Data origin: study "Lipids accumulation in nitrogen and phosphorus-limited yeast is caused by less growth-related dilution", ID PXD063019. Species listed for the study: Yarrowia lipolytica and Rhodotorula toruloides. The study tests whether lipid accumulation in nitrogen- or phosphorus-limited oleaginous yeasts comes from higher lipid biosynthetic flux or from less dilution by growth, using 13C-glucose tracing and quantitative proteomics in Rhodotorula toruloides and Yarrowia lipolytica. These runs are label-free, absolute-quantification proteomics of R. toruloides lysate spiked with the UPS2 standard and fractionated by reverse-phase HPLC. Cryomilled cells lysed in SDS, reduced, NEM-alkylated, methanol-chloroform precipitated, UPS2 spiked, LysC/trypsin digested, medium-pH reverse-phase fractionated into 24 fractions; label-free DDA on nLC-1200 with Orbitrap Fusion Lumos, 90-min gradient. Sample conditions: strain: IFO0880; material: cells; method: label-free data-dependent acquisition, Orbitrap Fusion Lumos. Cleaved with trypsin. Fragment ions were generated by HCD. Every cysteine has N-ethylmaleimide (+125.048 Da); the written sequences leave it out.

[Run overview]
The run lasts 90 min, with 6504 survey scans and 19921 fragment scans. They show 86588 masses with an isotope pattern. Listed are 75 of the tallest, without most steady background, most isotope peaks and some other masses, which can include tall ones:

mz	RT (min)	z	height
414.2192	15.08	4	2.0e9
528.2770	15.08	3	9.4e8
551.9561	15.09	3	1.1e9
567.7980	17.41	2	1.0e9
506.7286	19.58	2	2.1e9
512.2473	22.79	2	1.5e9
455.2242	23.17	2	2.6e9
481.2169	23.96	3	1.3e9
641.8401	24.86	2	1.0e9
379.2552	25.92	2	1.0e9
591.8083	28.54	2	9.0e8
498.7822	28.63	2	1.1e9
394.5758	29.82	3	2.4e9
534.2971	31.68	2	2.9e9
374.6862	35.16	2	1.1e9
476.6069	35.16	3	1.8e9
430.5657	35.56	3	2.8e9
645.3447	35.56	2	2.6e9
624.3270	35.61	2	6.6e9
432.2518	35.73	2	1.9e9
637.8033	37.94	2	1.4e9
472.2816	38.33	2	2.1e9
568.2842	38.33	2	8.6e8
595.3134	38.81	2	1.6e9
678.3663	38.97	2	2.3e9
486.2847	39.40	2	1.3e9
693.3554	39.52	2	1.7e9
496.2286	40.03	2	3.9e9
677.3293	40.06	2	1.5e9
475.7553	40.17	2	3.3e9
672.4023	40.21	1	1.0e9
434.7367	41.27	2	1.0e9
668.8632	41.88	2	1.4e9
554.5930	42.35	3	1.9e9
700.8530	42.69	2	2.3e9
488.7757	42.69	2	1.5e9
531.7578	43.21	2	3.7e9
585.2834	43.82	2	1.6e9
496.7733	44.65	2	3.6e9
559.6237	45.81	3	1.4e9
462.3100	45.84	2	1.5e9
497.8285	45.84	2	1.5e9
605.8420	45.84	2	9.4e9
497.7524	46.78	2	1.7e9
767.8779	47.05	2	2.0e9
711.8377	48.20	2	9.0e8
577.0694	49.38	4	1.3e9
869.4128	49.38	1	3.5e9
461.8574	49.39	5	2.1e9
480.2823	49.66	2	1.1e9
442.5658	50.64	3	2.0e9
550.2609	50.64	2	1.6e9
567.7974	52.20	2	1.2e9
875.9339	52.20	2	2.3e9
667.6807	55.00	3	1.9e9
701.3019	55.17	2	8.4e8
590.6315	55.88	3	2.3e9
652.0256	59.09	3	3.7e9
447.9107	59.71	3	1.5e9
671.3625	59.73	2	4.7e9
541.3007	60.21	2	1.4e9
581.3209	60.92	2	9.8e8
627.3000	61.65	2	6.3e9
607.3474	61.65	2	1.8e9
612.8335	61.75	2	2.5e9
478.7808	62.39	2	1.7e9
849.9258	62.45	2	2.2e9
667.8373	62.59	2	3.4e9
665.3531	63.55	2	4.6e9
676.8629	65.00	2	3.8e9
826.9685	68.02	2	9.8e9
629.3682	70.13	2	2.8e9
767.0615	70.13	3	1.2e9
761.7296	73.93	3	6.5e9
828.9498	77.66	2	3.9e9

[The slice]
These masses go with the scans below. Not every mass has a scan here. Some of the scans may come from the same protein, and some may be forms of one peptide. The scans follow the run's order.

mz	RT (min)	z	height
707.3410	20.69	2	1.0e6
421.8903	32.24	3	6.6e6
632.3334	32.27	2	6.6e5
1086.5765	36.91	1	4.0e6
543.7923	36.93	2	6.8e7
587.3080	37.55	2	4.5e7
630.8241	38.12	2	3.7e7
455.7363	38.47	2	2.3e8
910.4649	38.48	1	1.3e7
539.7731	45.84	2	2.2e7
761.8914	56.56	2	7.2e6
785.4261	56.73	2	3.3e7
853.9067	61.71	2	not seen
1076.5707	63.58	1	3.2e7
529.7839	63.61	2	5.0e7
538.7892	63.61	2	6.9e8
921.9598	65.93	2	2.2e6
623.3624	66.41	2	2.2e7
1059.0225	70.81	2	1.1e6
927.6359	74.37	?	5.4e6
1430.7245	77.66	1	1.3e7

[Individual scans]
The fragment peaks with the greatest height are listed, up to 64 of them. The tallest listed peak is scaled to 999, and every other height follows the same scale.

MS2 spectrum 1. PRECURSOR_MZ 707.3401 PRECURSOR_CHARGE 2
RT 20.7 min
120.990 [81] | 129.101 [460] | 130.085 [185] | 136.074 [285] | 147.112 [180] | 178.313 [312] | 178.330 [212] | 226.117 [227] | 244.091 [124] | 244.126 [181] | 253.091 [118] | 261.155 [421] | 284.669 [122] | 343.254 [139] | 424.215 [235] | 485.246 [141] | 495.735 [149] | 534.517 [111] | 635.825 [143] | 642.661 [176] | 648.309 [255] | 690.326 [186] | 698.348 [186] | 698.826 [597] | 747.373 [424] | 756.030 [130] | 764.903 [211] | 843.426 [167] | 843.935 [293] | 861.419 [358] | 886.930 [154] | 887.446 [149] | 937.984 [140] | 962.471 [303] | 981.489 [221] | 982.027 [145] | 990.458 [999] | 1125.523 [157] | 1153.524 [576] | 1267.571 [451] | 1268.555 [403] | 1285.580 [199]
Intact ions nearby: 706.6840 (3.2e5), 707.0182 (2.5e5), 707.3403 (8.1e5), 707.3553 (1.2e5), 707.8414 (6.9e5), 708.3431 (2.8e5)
Annotation: 147.112 [y1 +K], 261.155 [y2 +N], 424.215 [y3 +Y], 485.246 [b4], 648.309 [b5 +Y], 747.373 [b6 +V], 861.419 [b7 +N], 990.458 [b8 +E], 495.735 [b8(2+)], 1153.524 [b9 +Y], 1267.571 [b10 +N], 129.101 [y1-18], 130.085 [y1-17], 244.126 [y2-17], 962.471 [a8], 1125.523 [a9], 698.826 [parent-17(2+)], 244.091 [NE internal], 136.074 [imm. Y]
Proposed sequence: RAEQYVNEYNK
Reliability: almost certain
From: RHTO0S09e06502g1_1 (RHTO0S_09e06502g, A0A061BCB1)

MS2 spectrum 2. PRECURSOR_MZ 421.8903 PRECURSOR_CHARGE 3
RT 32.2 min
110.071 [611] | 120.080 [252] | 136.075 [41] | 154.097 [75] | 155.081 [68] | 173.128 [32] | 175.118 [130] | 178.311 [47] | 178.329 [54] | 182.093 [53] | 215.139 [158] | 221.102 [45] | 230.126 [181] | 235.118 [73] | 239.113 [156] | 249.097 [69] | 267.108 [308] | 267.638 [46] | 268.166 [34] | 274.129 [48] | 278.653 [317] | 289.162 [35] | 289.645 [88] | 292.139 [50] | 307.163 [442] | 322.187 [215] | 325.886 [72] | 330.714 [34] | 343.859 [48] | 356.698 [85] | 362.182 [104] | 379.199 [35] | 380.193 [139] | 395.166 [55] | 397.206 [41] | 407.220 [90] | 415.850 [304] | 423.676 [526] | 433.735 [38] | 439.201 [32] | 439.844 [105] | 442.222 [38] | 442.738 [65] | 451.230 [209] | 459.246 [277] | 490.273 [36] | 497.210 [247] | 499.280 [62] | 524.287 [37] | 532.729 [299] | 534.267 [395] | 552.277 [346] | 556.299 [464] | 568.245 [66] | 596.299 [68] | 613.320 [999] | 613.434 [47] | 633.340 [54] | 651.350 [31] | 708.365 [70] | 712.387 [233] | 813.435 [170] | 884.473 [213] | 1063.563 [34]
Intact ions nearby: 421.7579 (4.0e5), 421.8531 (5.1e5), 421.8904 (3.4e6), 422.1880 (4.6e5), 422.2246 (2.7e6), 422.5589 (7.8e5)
Annotation: 175.118 [y1 +R], 322.187 [y2 +F], 459.246 [y3 +H], 230.126 [y3(2+)], 556.299 [y4 +P], 278.653 [y4(2+)], 613.320 [y5 +G], 307.163 [y5(2+)], 712.387 [y6 +V], 356.698 [y6(2+)], 813.435 [y7 +T], 407.220 [y7(2+)], 884.473 [y8 +A], 442.738 [y8(2+)], 499.280 [y9(2+) +I], 267.108 [b2 +HE], 380.193 [b3 +I], 451.230 [b4 +A], 552.277 [b5 +T], 651.350 [b6 +V], 708.365 [b7 +G], 442.222 [y3-17], 596.299 [y5-17], 433.735 [y8-18(2+)], 490.273 [y9-18(2+)], 249.097 [b2-18], 362.182 [b3-18], 534.267 [b5-18], 267.638 [b5-18(2+)], 633.340 [b6-18], 239.113 [a2], 155.081 [GP internal], 235.118 [PH internal], 292.139 [GPH internal], 110.071 [imm. H], 120.080 [imm. F]
Proposed sequence: HEIATVGPHFR
Reliability: almost certain
From: RHTO0S09e06502g1_1 (RHTO0S_09e06502g, A0A061BCB1)

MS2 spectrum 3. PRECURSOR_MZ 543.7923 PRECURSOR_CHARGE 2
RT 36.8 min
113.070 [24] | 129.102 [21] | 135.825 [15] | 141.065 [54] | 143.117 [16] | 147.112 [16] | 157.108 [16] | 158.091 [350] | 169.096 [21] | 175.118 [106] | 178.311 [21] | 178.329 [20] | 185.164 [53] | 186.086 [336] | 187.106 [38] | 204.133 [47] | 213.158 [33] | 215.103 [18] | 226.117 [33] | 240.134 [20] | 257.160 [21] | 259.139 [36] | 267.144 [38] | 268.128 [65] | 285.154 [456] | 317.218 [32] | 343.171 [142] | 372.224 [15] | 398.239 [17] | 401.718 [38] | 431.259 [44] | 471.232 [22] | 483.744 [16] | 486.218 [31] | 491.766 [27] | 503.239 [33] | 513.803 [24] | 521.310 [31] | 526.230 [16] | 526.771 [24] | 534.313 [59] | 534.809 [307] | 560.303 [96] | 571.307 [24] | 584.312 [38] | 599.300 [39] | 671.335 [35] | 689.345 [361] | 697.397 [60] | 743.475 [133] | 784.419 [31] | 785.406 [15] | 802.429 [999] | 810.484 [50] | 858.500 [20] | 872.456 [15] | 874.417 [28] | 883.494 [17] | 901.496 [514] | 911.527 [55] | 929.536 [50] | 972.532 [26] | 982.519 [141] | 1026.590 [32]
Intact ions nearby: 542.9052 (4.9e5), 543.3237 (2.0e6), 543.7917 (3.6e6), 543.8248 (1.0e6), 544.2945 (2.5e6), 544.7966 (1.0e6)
Annotation: 147.112 [y1 +K], 204.133 [y2 +G], 317.218 [y3 +L], 431.259 [y4 +N], 560.303 [y5 +E], 689.345 [y6 +E], 802.429 [y7 +I], 401.718 [y7(2+)], 901.496 [y8 +V], 972.532 [y9 +A], 186.086 [b2 +NA], 285.154 [b3 +V], 398.239 [b4 +I], 129.102 [y1-18], 187.106 [y2-17], 671.335 [y6-18], 784.419 [y7-18], 785.406 [y7-17], 883.494 [y8-18], 267.144 [b3-18], 268.128 [b3-17], 158.091 [a2], 257.160 [a3], 185.164 [VI-28 internal], 213.158 [VI internal], 486.218 [IEEN internal]
Proposed sequence: NAVIEENLGK
Reliability: almost certain
From: RHTO0S09e06502g1_1 (RHTO0S_09e06502g, A0A061BCB1)

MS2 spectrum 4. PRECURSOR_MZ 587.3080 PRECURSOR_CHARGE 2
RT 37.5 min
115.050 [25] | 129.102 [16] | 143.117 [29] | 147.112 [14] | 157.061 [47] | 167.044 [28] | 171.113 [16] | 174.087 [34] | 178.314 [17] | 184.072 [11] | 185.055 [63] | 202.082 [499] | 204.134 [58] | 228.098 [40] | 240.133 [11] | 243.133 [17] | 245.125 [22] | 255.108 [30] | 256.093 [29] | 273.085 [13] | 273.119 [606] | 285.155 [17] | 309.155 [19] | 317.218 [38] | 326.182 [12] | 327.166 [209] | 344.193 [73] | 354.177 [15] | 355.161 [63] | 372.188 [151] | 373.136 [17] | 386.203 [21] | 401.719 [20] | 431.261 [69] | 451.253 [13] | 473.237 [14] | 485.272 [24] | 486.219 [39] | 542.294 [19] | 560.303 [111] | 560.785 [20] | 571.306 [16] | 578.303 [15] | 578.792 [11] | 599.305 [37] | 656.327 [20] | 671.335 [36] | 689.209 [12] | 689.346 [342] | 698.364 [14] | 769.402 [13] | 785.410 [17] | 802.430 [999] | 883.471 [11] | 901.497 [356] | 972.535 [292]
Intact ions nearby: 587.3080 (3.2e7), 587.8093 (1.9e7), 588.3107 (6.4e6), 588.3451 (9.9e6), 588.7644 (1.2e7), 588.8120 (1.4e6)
Compared with scan 3, the neutral mass is about 87.03 Da heavier. Shared peaks include scan 3's y3, y4, y5, y6, y7, y7(2+), y8 and y9. Moved by the same mass: that scan's b2 to 273.119 (b3 here), b3 to 372.188 (b4 here), b4 to 485.272 (b5 here).
Annotation: 147.112 [y1 +K], 204.134 [y2 +G], 317.218 [y3 +L], 431.261 [y4 +N], 560.303 [y5 +E], 689.346 [y6 +E], 802.430 [y7 +I], 401.719 [y7(2+)], 901.497 [y8 +V], 451.253 [y8(2+)], 972.535 [y9 +A], 202.082 [b2 +SN], 273.119 [b3 +A], 372.188 [b4 +V], 485.272 [b5 +I], 129.102 [y1-18], 542.294 [y5-18], 671.335 [y6-18], 785.410 [y7-17], 184.072 [b2-18], 185.055 [b2-17], 255.108 [b3-18], 256.093 [b3-17], 354.177 [b4-18], 355.161 [b4-17], 174.087 [a2], 245.125 [a3], 344.193 [a4], 578.303 [parent-18(2+)], 578.792 [parent-17(2+)], 143.117 [AV-28 internal], 171.113 [AV internal], 243.133 [IE internal], 285.155 [NAV internal], 373.136 [EEN internal], 486.219 [IEEN internal]
Proposed sequence: SNAVIEENLGK
Reliability: almost certain
From: RHTO0S09e06502g1_1 (RHTO0S_09e06502g, A0A061BCB1)

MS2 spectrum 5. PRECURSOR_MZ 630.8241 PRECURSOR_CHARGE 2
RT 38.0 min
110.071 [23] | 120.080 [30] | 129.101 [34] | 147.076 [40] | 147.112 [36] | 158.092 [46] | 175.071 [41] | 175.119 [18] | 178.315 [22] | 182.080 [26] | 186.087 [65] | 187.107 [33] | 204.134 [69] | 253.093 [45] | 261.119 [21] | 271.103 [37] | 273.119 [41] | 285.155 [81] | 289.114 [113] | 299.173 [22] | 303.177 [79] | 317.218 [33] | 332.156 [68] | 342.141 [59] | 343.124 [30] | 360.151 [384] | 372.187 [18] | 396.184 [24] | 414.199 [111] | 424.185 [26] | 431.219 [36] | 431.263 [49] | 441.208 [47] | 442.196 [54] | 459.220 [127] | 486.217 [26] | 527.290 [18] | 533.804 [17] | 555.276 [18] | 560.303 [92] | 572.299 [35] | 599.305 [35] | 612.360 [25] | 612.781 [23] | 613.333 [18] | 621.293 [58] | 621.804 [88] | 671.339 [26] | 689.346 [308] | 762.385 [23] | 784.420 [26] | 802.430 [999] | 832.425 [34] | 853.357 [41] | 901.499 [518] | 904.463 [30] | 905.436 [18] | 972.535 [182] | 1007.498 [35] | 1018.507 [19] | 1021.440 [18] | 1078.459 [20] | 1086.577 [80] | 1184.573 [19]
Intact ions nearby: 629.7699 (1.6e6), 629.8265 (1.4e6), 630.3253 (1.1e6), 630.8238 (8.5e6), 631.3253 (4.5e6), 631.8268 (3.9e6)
Relative to scan 4, the neutral mass is about 87.03 Da heavier. The peaks in common include scan 4's y2, y3, y4, y5, y6, y7, y8 and y9. Moved by the same mass: scan 4's b2 to 289.114 (b3 here), b3 to 360.151 (b4 here), b4 to 459.220 (b5 here), b5 to 572.299 (b6 here).
Annotation: 147.112 [y1 +K], 204.134 [y2 +G], 317.218 [y3 +L], 431.263 [y4 +N], 560.303 [y5 +E], 689.346 [y6 +E], 802.430 [y7 +I], 901.499 [y8 +V], 972.535 [y9 +A], 1086.577 [y10 +N], 175.071 [b2 +SS], 289.114 [b3 +N], 360.151 [b4 +A], 459.220 [b5 +V], 572.299 [b6 +I], 129.101 [y1-18], 187.107 [y2-17], 671.339 [y6-18], 784.420 [y7-18], 271.103 [b3-18], 342.141 [b4-18], 343.124 [b4-17], 441.208 [b5-18], 442.196 [b5-17], 555.276 [b6-17], 147.076 [a2], 261.119 [a3], 332.156 [a4], 158.092 [NA-28 internal], 186.087 [NA internal], 273.119 [SNA internal], 285.155 [NAV internal], 372.187 [SNAV internal], 414.199 [ENLG internal], 486.217 [IEEN internal]
Proposed sequence: SSNAVIEENLGK
Reliability: almost certain
From: RHTO0S09e06502g1_1 (RHTO0S_09e06502g, A0A061BCB1)

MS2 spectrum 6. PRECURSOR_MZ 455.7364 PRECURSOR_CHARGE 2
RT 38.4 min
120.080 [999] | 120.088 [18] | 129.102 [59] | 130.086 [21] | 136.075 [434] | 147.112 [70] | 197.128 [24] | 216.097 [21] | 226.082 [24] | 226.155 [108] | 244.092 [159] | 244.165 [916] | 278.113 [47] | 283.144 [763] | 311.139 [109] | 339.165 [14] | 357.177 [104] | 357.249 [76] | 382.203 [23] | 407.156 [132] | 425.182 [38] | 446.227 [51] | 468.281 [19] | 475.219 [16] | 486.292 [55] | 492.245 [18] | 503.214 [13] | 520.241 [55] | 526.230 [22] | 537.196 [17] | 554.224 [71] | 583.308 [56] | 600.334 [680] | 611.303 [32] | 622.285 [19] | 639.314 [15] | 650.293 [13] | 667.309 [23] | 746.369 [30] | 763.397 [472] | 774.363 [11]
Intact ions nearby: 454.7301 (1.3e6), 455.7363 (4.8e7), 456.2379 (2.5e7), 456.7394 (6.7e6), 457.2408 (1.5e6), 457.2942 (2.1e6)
Annotation: 147.112 [y1 +K], 244.165 [y2 +P], 357.249 [y3 +I], 486.292 [y4 +E], 600.334 [y5 +N], 763.397 [y6 +Y], 382.203 [y6(2+)], 311.139 [b2 +FY], 425.182 [b3 +N], 554.224 [b4 +E], 667.309 [b5 +I], 129.102 [y1-18], 130.086 [y1-17], 226.155 [y2-18], 468.281 [y4-18], 583.308 [y5-17], 746.369 [y6-17], 537.196 [b4-17], 283.144 [a2], 526.230 [a4], 639.314 [a5], 216.097 [NE-28 internal], 226.082 [NE-18 internal], 244.092 [NE internal], 278.113 [YN internal], 339.165 [NEI-18 internal], 357.177 [NEI internal], 407.156 [YNE internal], 520.241 [YNEI internal], 120.080 [imm. F], 136.075 [imm. Y]
Proposed sequence: FYNEIPK
Reliability: almost certain
From: RHTO0S08e06458g1_1 (RHTO0S_08e06458g, A0A061B1X1)

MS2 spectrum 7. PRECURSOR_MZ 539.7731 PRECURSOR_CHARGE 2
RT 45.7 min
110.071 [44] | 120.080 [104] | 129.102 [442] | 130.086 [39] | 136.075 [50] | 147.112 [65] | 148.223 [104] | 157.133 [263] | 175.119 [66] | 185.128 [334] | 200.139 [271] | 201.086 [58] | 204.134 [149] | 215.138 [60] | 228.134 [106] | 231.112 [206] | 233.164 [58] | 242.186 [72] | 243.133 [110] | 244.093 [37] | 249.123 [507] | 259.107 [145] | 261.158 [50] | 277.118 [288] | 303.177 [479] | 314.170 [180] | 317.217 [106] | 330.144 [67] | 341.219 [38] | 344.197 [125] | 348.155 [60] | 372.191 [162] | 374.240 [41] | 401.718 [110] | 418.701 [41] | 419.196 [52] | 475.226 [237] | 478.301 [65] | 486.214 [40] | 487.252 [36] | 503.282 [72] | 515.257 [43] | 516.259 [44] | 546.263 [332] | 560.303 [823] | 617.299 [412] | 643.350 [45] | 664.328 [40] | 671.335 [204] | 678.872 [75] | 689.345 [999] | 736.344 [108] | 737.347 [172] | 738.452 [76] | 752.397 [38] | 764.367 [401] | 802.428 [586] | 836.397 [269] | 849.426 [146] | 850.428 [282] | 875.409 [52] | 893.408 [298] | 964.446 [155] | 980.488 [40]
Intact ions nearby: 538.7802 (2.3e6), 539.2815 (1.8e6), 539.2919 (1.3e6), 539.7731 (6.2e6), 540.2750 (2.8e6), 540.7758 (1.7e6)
Annotation: 147.112 [y1 +K], 204.134 [y2 +G], 317.217 [y3 +L], 503.282 [y5 +GE], 560.303 [y6 +G], 689.345 [y7 +E], 802.428 [y8 +I], 401.718 [y8(2+)], 277.118 [b2 +Q[+0.9840]F], 875.409 [b8], 129.102 [y1-18], 130.086 [y1-17], 671.335 [y7-18], 259.107 [b2-18], 372.191 [b3-18], 249.123 [a2], 244.093 [EGG internal], 120.080 [imm. F]
Proposed sequence: Q[+0.9840]FIEGGELGK
Reliability: almost certain
From: RHTO0S09e06502g1_1 (RHTO0S_09e06502g, A0A061BCB1)

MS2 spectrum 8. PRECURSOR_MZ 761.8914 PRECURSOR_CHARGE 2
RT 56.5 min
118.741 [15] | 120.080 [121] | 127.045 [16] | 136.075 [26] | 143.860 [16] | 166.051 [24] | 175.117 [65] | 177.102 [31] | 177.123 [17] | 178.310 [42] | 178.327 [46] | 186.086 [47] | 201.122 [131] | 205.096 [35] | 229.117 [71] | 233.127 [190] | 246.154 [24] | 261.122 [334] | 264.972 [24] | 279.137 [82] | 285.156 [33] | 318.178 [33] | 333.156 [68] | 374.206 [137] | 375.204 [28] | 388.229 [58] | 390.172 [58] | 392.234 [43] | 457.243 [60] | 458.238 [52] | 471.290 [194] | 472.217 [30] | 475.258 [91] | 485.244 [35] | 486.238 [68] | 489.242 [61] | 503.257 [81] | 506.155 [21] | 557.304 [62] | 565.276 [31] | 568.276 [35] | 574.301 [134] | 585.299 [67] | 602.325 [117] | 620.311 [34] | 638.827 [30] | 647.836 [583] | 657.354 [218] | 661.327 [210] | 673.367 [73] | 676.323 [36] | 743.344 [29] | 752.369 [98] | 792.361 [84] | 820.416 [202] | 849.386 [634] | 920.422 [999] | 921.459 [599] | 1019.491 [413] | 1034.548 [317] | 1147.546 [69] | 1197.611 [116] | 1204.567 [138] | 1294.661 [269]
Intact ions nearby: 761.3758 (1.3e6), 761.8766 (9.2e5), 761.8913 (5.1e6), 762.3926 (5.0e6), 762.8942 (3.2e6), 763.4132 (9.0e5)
Annotation: 471.290 [y4], 657.354 [y6 +GE], 820.416 [y7 +Y], 921.459 [y8 +T], 1034.548 [y9 +I], 1197.611 [y10 +Y], 1294.661 [y11 +P], 647.836 [y11(2+)], 229.117 [b2 +VE], 638.827 [y11-18(2+)], 201.122 [a2], 374.206 [PYI internal], 136.075 [imm. Y]
Proposed sequence: VEPYITYGEPNLK
Reliability: almost certain
From: RHTO0S09e06502g1_1 (RHTO0S_09e06502g, A0A061BCB1)

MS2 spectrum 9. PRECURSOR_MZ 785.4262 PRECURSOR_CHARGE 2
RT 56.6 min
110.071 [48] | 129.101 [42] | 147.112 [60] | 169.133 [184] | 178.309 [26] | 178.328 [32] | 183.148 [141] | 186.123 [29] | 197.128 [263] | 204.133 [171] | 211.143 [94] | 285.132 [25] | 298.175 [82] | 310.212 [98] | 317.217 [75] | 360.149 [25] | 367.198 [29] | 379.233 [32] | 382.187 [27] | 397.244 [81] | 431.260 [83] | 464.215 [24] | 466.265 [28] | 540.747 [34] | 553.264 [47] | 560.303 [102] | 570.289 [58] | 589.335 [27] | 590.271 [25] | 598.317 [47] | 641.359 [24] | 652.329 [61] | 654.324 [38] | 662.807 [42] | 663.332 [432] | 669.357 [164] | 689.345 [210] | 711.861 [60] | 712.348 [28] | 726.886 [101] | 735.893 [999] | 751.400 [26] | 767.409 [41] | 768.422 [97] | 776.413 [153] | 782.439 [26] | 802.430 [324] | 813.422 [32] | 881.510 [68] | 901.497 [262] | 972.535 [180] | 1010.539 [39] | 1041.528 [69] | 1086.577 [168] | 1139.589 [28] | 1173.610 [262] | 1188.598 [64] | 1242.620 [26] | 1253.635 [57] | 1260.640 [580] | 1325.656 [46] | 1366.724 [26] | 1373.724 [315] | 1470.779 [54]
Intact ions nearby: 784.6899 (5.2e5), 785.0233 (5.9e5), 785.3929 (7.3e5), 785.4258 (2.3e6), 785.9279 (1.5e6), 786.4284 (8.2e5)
Relative to scan 5, the neutral mass is about 309.20 Da heavier. Shared peaks include scan 5's y3, y4, y5, y6, y7, y8, y9 and y10. Moved by the same mass: scan 5's b3 to 598.317 (b6 here), b4 to 669.357 (b7 here), b5 to 768.422 (b8 here), b6 to 881.510 (b9 here).
Annotation: 147.112 [y1 +K], 204.133 [y2 +G], 317.217 [y3 +L], 431.260 [y4 +N], 560.303 [y5 +E], 689.345 [y6 +E], 802.430 [y7 +I], 901.497 [y8 +V], 972.535 [y9 +A], 1086.577 [y10 +N], 1173.610 [y11 +S], 1260.640 [y12 +S], 1373.724 [y13 +L], 1470.779 [y14 +P], 735.893 [y14(2+)], 197.128 [b2 +VP], 310.212 [b3 +L], 397.244 [b4 +S], 598.317 [b6 +SN], 669.357 [b7 +A], 768.422 [b8 +V], 881.510 [b9 +I], 1139.589 [b11 +EE], 1253.635 [b12 +N], 1366.724 [b13 +L], 129.101 [y1-18], 186.123 [y2-18], 1242.620 [y12-18], 726.886 [y14-18(2+)], 379.233 [b4-18], 466.265 [b5-18], 652.329 [b7-17], 751.400 [b8-17], 169.133 [a2], 641.359 [a7], 776.413 [parent-18(2+)], 183.148 [PL-28 internal], 211.143 [PL internal], 298.175 [PLS internal], 360.149 [SSNA internal], 570.289 [PLSSNA internal]
Proposed sequence: VPLSSNAVIEENLGK
Reliability: almost certain
From: RHTO0S09e06502g1_1 (RHTO0S_09e06502g, A0A061BCB1)

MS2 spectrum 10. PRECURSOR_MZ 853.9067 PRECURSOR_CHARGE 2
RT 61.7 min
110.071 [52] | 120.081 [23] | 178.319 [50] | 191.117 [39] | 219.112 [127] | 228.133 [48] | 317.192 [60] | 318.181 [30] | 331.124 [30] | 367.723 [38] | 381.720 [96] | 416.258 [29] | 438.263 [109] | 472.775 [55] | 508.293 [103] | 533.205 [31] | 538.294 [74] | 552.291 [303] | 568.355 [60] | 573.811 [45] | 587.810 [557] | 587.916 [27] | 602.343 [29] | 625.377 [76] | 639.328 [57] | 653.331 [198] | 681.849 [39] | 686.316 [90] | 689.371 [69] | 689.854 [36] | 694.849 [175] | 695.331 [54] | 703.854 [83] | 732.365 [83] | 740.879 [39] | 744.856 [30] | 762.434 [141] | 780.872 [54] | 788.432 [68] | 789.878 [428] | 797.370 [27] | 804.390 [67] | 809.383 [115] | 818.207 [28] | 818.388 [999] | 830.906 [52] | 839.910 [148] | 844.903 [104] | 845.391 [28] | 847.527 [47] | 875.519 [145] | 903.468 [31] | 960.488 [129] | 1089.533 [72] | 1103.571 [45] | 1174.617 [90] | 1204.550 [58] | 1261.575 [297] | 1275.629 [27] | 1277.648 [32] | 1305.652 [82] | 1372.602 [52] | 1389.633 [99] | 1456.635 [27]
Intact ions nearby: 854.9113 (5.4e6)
Annotation: 317.192 [y3 +AAR], 416.258 [y4 +V], 602.343 [y5 +W], 689.371 [y6 +S], 788.432 [y7 +V], 903.468 [y8 +D], 960.488 [y9 +G], 1089.533 [y10 +E], 1204.550 [y11 +D], 1261.575 [y12 +G], 1389.633 [y13 +Q], 695.331 [y13(2+)], 744.856 [y14(2+) +V], 219.112 [b2 +FA], 318.181 [b3 +V], 686.316 [y13-18(2+)], 1372.602 [b13-18], 191.117 [a2], 844.903 [parent-18(2+)], 845.391 [parent-17(2+)], 120.081 [imm. F]
Proposed sequence: FAVQGDEGDVSWVAAR
Reliability: almost certain
From: Phosphatidate cytidylyltransferase (AAT19DRAFT_10156, A0A2S9ZZV6)

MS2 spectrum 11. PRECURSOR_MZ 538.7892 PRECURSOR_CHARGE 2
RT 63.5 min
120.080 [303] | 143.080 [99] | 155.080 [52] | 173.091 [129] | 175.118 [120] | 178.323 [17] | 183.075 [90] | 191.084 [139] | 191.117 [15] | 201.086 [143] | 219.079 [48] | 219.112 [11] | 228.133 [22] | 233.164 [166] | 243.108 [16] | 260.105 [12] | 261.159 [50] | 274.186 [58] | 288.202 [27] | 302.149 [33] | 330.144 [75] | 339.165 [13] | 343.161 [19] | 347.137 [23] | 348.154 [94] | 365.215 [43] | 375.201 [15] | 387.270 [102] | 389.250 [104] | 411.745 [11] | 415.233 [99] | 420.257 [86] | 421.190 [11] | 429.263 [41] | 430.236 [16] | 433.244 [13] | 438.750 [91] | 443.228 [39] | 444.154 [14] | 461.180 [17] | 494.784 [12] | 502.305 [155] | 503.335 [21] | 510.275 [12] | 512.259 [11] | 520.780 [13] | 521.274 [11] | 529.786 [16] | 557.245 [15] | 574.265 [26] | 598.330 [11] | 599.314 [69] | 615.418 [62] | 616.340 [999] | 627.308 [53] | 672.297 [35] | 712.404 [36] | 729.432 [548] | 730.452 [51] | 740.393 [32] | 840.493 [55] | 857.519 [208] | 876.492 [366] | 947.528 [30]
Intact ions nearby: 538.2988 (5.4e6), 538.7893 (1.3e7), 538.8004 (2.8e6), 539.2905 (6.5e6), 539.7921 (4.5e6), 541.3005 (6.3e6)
Annotation: 175.118 [y1 +R], 274.186 [y2 +V], 387.270 [y3 +L], 616.340 [y5 +ND], 365.215 [y6(2+) +I], 876.492 [y7 +F], 438.750 [y7(2+)], 947.528 [y8 +A], 201.086 [b2 +EA], 348.154 [b3 +F], 598.330 [y5-18], 599.314 [y5-17], 712.404 [y6-17], 430.236 [y7-17(2+)], 183.075 [b2-18], 330.144 [b3-18], 443.228 [b4-18], 672.297 [b6-18], 173.091 [a2], 529.786 [parent-18(2+)], 191.117 [AF-28 internal], 219.112 [AF internal], 228.133 [IN internal], 233.164 [FI-28 internal], 261.159 [FI internal], 343.161 [IND internal], 375.201 [FIN internal], 120.080 [imm. F]
Proposed sequence: EAFINDLVR
Reliability: almost certain
From: RHTO0S09e06502g1_1 (RHTO0S_09e06502g, A0A061BCB1)

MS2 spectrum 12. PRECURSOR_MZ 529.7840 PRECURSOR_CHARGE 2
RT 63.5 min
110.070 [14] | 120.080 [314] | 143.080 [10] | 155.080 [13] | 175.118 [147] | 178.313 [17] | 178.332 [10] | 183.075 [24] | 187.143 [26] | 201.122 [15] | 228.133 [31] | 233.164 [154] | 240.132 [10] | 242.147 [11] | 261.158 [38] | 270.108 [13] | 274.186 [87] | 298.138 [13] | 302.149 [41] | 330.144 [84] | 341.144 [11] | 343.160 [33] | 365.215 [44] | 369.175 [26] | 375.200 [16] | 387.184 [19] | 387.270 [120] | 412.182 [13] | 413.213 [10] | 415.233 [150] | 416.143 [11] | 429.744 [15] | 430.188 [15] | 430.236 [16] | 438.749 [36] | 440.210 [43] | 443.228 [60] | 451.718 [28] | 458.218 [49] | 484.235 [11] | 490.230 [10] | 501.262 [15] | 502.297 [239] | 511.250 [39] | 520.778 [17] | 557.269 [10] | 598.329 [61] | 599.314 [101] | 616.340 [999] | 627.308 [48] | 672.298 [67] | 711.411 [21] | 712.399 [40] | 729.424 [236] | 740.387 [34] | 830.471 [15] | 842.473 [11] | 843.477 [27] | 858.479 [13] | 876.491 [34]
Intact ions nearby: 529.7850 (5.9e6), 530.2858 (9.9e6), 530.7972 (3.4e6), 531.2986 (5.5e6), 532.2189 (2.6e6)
Compared with scan 11, this peptide measures about 18.01 Da lighter. Shared peaks include that scan's y1, y2, y3, y5, y6(2+), y7 and y7(2+). Shifted by that mass: that scan's b2 to 183.075, b3 to 330.144.
Annotation: 175.118 [y1 +R], 274.186 [y2 +V], 387.270 [y3 +L], 502.297 [y4 +D], 616.340 [y5 +N], 729.424 [y6 +I], 365.215 [y6(2+)], 876.491 [y7 +F], 438.749 [y7(2+)], 183.075 [b2 +[-18.0106]-EA], 330.144 [b3 +F], 443.228 [b4 +I], 557.269 [b5 +N], 672.298 [b6 +D], 598.329 [y5-18], 599.314 [y5-17], 711.411 [y6-18], 712.399 [y6-17], 858.479 [y7-18], 429.744 [y7-18(2+)], 430.236 [y7-17(2+)], 155.080 [a2], 302.149 [a3], 415.233 [a4], 520.778 [parent-18(2+)], 228.133 [IN internal], 233.164 [FI-28 internal], 261.158 [FI internal], 343.160 [IND internal], 375.200 [FIN internal], 490.230 [FIND internal], 120.080 [imm. F]
Proposed sequence: [-18.0106]-EAFINDLVR
Reliability: more likely than not
From: RHTO0S09e06502g1_1 (RHTO0S_09e06502g, A0A061BCB1), if the peptide is right

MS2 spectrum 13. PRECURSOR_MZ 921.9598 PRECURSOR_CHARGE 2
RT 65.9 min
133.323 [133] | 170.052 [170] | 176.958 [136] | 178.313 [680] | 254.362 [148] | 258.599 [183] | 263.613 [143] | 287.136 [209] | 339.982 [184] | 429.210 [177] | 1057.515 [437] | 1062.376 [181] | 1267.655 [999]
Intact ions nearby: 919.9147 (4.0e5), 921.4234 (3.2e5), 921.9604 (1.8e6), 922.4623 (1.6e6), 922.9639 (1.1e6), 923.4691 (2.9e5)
Annotation: 1057.515 [y10], 1267.655 [y12 +PI], 287.136 [b3 +SAQ], 429.210 [b5 +AA]
Proposed sequence: SAQAAFPIPAGMTAEQPR
Reliability: about even
From: BY PROTMAP: gi|472587440|gb|EMS24939.1| 60S ribosomal protein l13 [Rhodosporidium toruloides NP11] (FGENESH: predicted gene_2.717, A0A0K3CAL3), if the peptide is right

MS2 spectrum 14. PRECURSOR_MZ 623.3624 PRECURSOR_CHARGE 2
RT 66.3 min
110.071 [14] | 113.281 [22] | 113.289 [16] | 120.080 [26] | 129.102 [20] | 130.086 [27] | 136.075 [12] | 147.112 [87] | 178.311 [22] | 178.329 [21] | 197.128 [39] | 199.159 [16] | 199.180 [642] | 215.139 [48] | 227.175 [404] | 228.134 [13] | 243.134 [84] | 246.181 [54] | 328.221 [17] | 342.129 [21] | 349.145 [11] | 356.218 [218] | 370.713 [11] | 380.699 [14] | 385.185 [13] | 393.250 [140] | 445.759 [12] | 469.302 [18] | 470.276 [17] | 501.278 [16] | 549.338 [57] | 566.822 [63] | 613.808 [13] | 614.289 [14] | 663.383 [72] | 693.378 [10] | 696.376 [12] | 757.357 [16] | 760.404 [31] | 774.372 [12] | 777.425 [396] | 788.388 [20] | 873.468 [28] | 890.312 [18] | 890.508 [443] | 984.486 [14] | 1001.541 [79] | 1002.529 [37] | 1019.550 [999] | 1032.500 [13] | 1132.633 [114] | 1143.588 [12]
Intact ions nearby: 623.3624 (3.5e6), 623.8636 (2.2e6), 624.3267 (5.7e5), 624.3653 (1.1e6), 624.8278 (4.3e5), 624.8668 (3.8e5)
Annotation: 147.112 [y1 +K], 246.181 [y2 +V], 393.250 [y3 +F], 549.338 [y5 +GV], 663.383 [y6 +N], 777.425 [y7 +N], 890.508 [y8 +I], 445.759 [y8(2+)], 1019.550 [y9 +Q[+0.9840]], 1132.633 [y10 +L], 566.822 [y10(2+)], 227.175 [b2 +LL], 356.218 [b3 +Q[+0.9840]], 469.302 [b4 +I], 129.102 [y1-18], 130.086 [y1-17], 760.404 [y7-17], 380.699 [y7-17(2+)], 1002.529 [y9-17], 199.180 [a2], 328.221 [a3], 215.139 [LQ[+0.9840]-28 internal], 228.134 [IN internal], 243.134 [LQ[+0.9840] internal], 385.185 [NNGV internal], 120.080 [imm. F]
Proposed sequence: LLQ[+0.9840]INNGVFVK
Reliability: almost certain
From: RHTO0S09e06502g1_1 (RHTO0S_09e06502g, A0A061BCB1)

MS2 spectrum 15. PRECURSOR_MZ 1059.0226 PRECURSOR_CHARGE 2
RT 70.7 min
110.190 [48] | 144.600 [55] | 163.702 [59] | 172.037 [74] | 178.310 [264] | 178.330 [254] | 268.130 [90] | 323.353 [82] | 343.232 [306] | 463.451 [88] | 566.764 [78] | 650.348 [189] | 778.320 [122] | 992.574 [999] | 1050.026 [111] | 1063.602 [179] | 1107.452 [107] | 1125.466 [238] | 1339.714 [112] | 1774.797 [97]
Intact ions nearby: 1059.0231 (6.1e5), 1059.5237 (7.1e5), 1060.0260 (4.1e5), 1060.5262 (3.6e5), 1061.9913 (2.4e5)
Annotation: 343.232 [y3 +PVK], 992.574 [y10], 1063.602 [y11 +A], 1339.714 [y13 +FE], 778.320 [b7], 1125.466 [b10 +FEA], 1774.797 [b17], 268.130 [b3-18], 1107.452 [b10-18]
Proposed sequence: PSTFTEDFEAPPSPSAIPVK
Reliability: about even
From: Proteophosphoglycan ppg4 (AAT19DRAFT_12934, A0A2T0AD27), if the peptide is right

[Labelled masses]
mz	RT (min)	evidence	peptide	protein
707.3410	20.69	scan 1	RAEQYVNEYNK	RHTO0S09e06502g1_1 (A0A061BCB1)
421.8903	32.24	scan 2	HEIATVGPHFR	RHTO0S09e06502g1_1 (A0A061BCB1)
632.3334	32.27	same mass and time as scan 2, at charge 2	HEIATVGPHFR	RHTO0S09e06502g1_1 (A0A061BCB1)
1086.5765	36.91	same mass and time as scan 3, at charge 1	NAVIEENLGK	RHTO0S09e06502g1_1 (A0A061BCB1)
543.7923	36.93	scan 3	NAVIEENLGK	RHTO0S09e06502g1_1 (A0A061BCB1)
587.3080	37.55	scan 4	SNAVIEENLGK	RHTO0S09e06502g1_1 (A0A061BCB1)
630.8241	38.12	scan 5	SSNAVIEENLGK	RHTO0S09e06502g1_1 (A0A061BCB1)
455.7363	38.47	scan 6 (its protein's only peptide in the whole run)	FYNEIPK	RHTO0S08e06458g1_1 (A0A061B1X1) (rests on one peptide)
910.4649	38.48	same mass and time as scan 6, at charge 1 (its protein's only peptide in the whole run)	FYNEIPK	RHTO0S08e06458g1_1 (A0A061B1X1) (rests on one peptide)
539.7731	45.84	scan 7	Q[+0.9840]FIEGGELGK	RHTO0S09e06502g1_1 (A0A061BCB1)
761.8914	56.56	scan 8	VEPYITYGEPNLK	RHTO0S09e06502g1_1 (A0A061BCB1)
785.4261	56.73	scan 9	VPLSSNAVIEENLGK	RHTO0S09e06502g1_1 (A0A061BCB1)
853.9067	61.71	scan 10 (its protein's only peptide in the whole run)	FAVQGDEGDVSWVAAR	Phosphatidate cytidylyltransferase (A0A2S9ZZV6) (rests on one peptide)
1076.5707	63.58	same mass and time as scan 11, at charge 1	EAFINDLVR	RHTO0S09e06502g1_1 (A0A061BCB1)
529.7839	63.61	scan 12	[-18.0106]-EAFINDLVR (uncertain)	RHTO0S09e06502g1_1 (A0A061BCB1), if the peptide is right
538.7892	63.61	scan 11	EAFINDLVR	RHTO0S09e06502g1_1 (A0A061BCB1)
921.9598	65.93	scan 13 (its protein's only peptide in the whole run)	SAQAAFPIPAGMTAEQPR (uncertain)	BY PROTMAP: gi|472587440|gb|EMS24939.1| 60S ribosomal protein l13 [Rhodosporidium toruloides NP11] (A0A0K3CAL3), if the peptide is right (rests on one peptide)
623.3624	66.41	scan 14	LLQ[+0.9840]INNGVFVK	RHTO0S09e06502g1_1 (A0A061BCB1)
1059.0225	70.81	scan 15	PSTFTEDFEAPPSPSAIPVK (uncertain)	Proteophosphoglycan ppg4 (A0A2T0AD27), if the peptide is right
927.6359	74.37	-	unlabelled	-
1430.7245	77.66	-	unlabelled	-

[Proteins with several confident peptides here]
- Scans 1, 2, 3, 4, 5, 7, 8, 9, 11 and 14: 10 peptides of RHTO0S09e06502g1_1 (RHTO0S_09e06502g, A0A061BCB1). These scans cover residues 47-57, 108-118, 130-142, 161-175, 186-196, 221-230 and 232-240 of its 243 residues. Scan 12 may belong here too.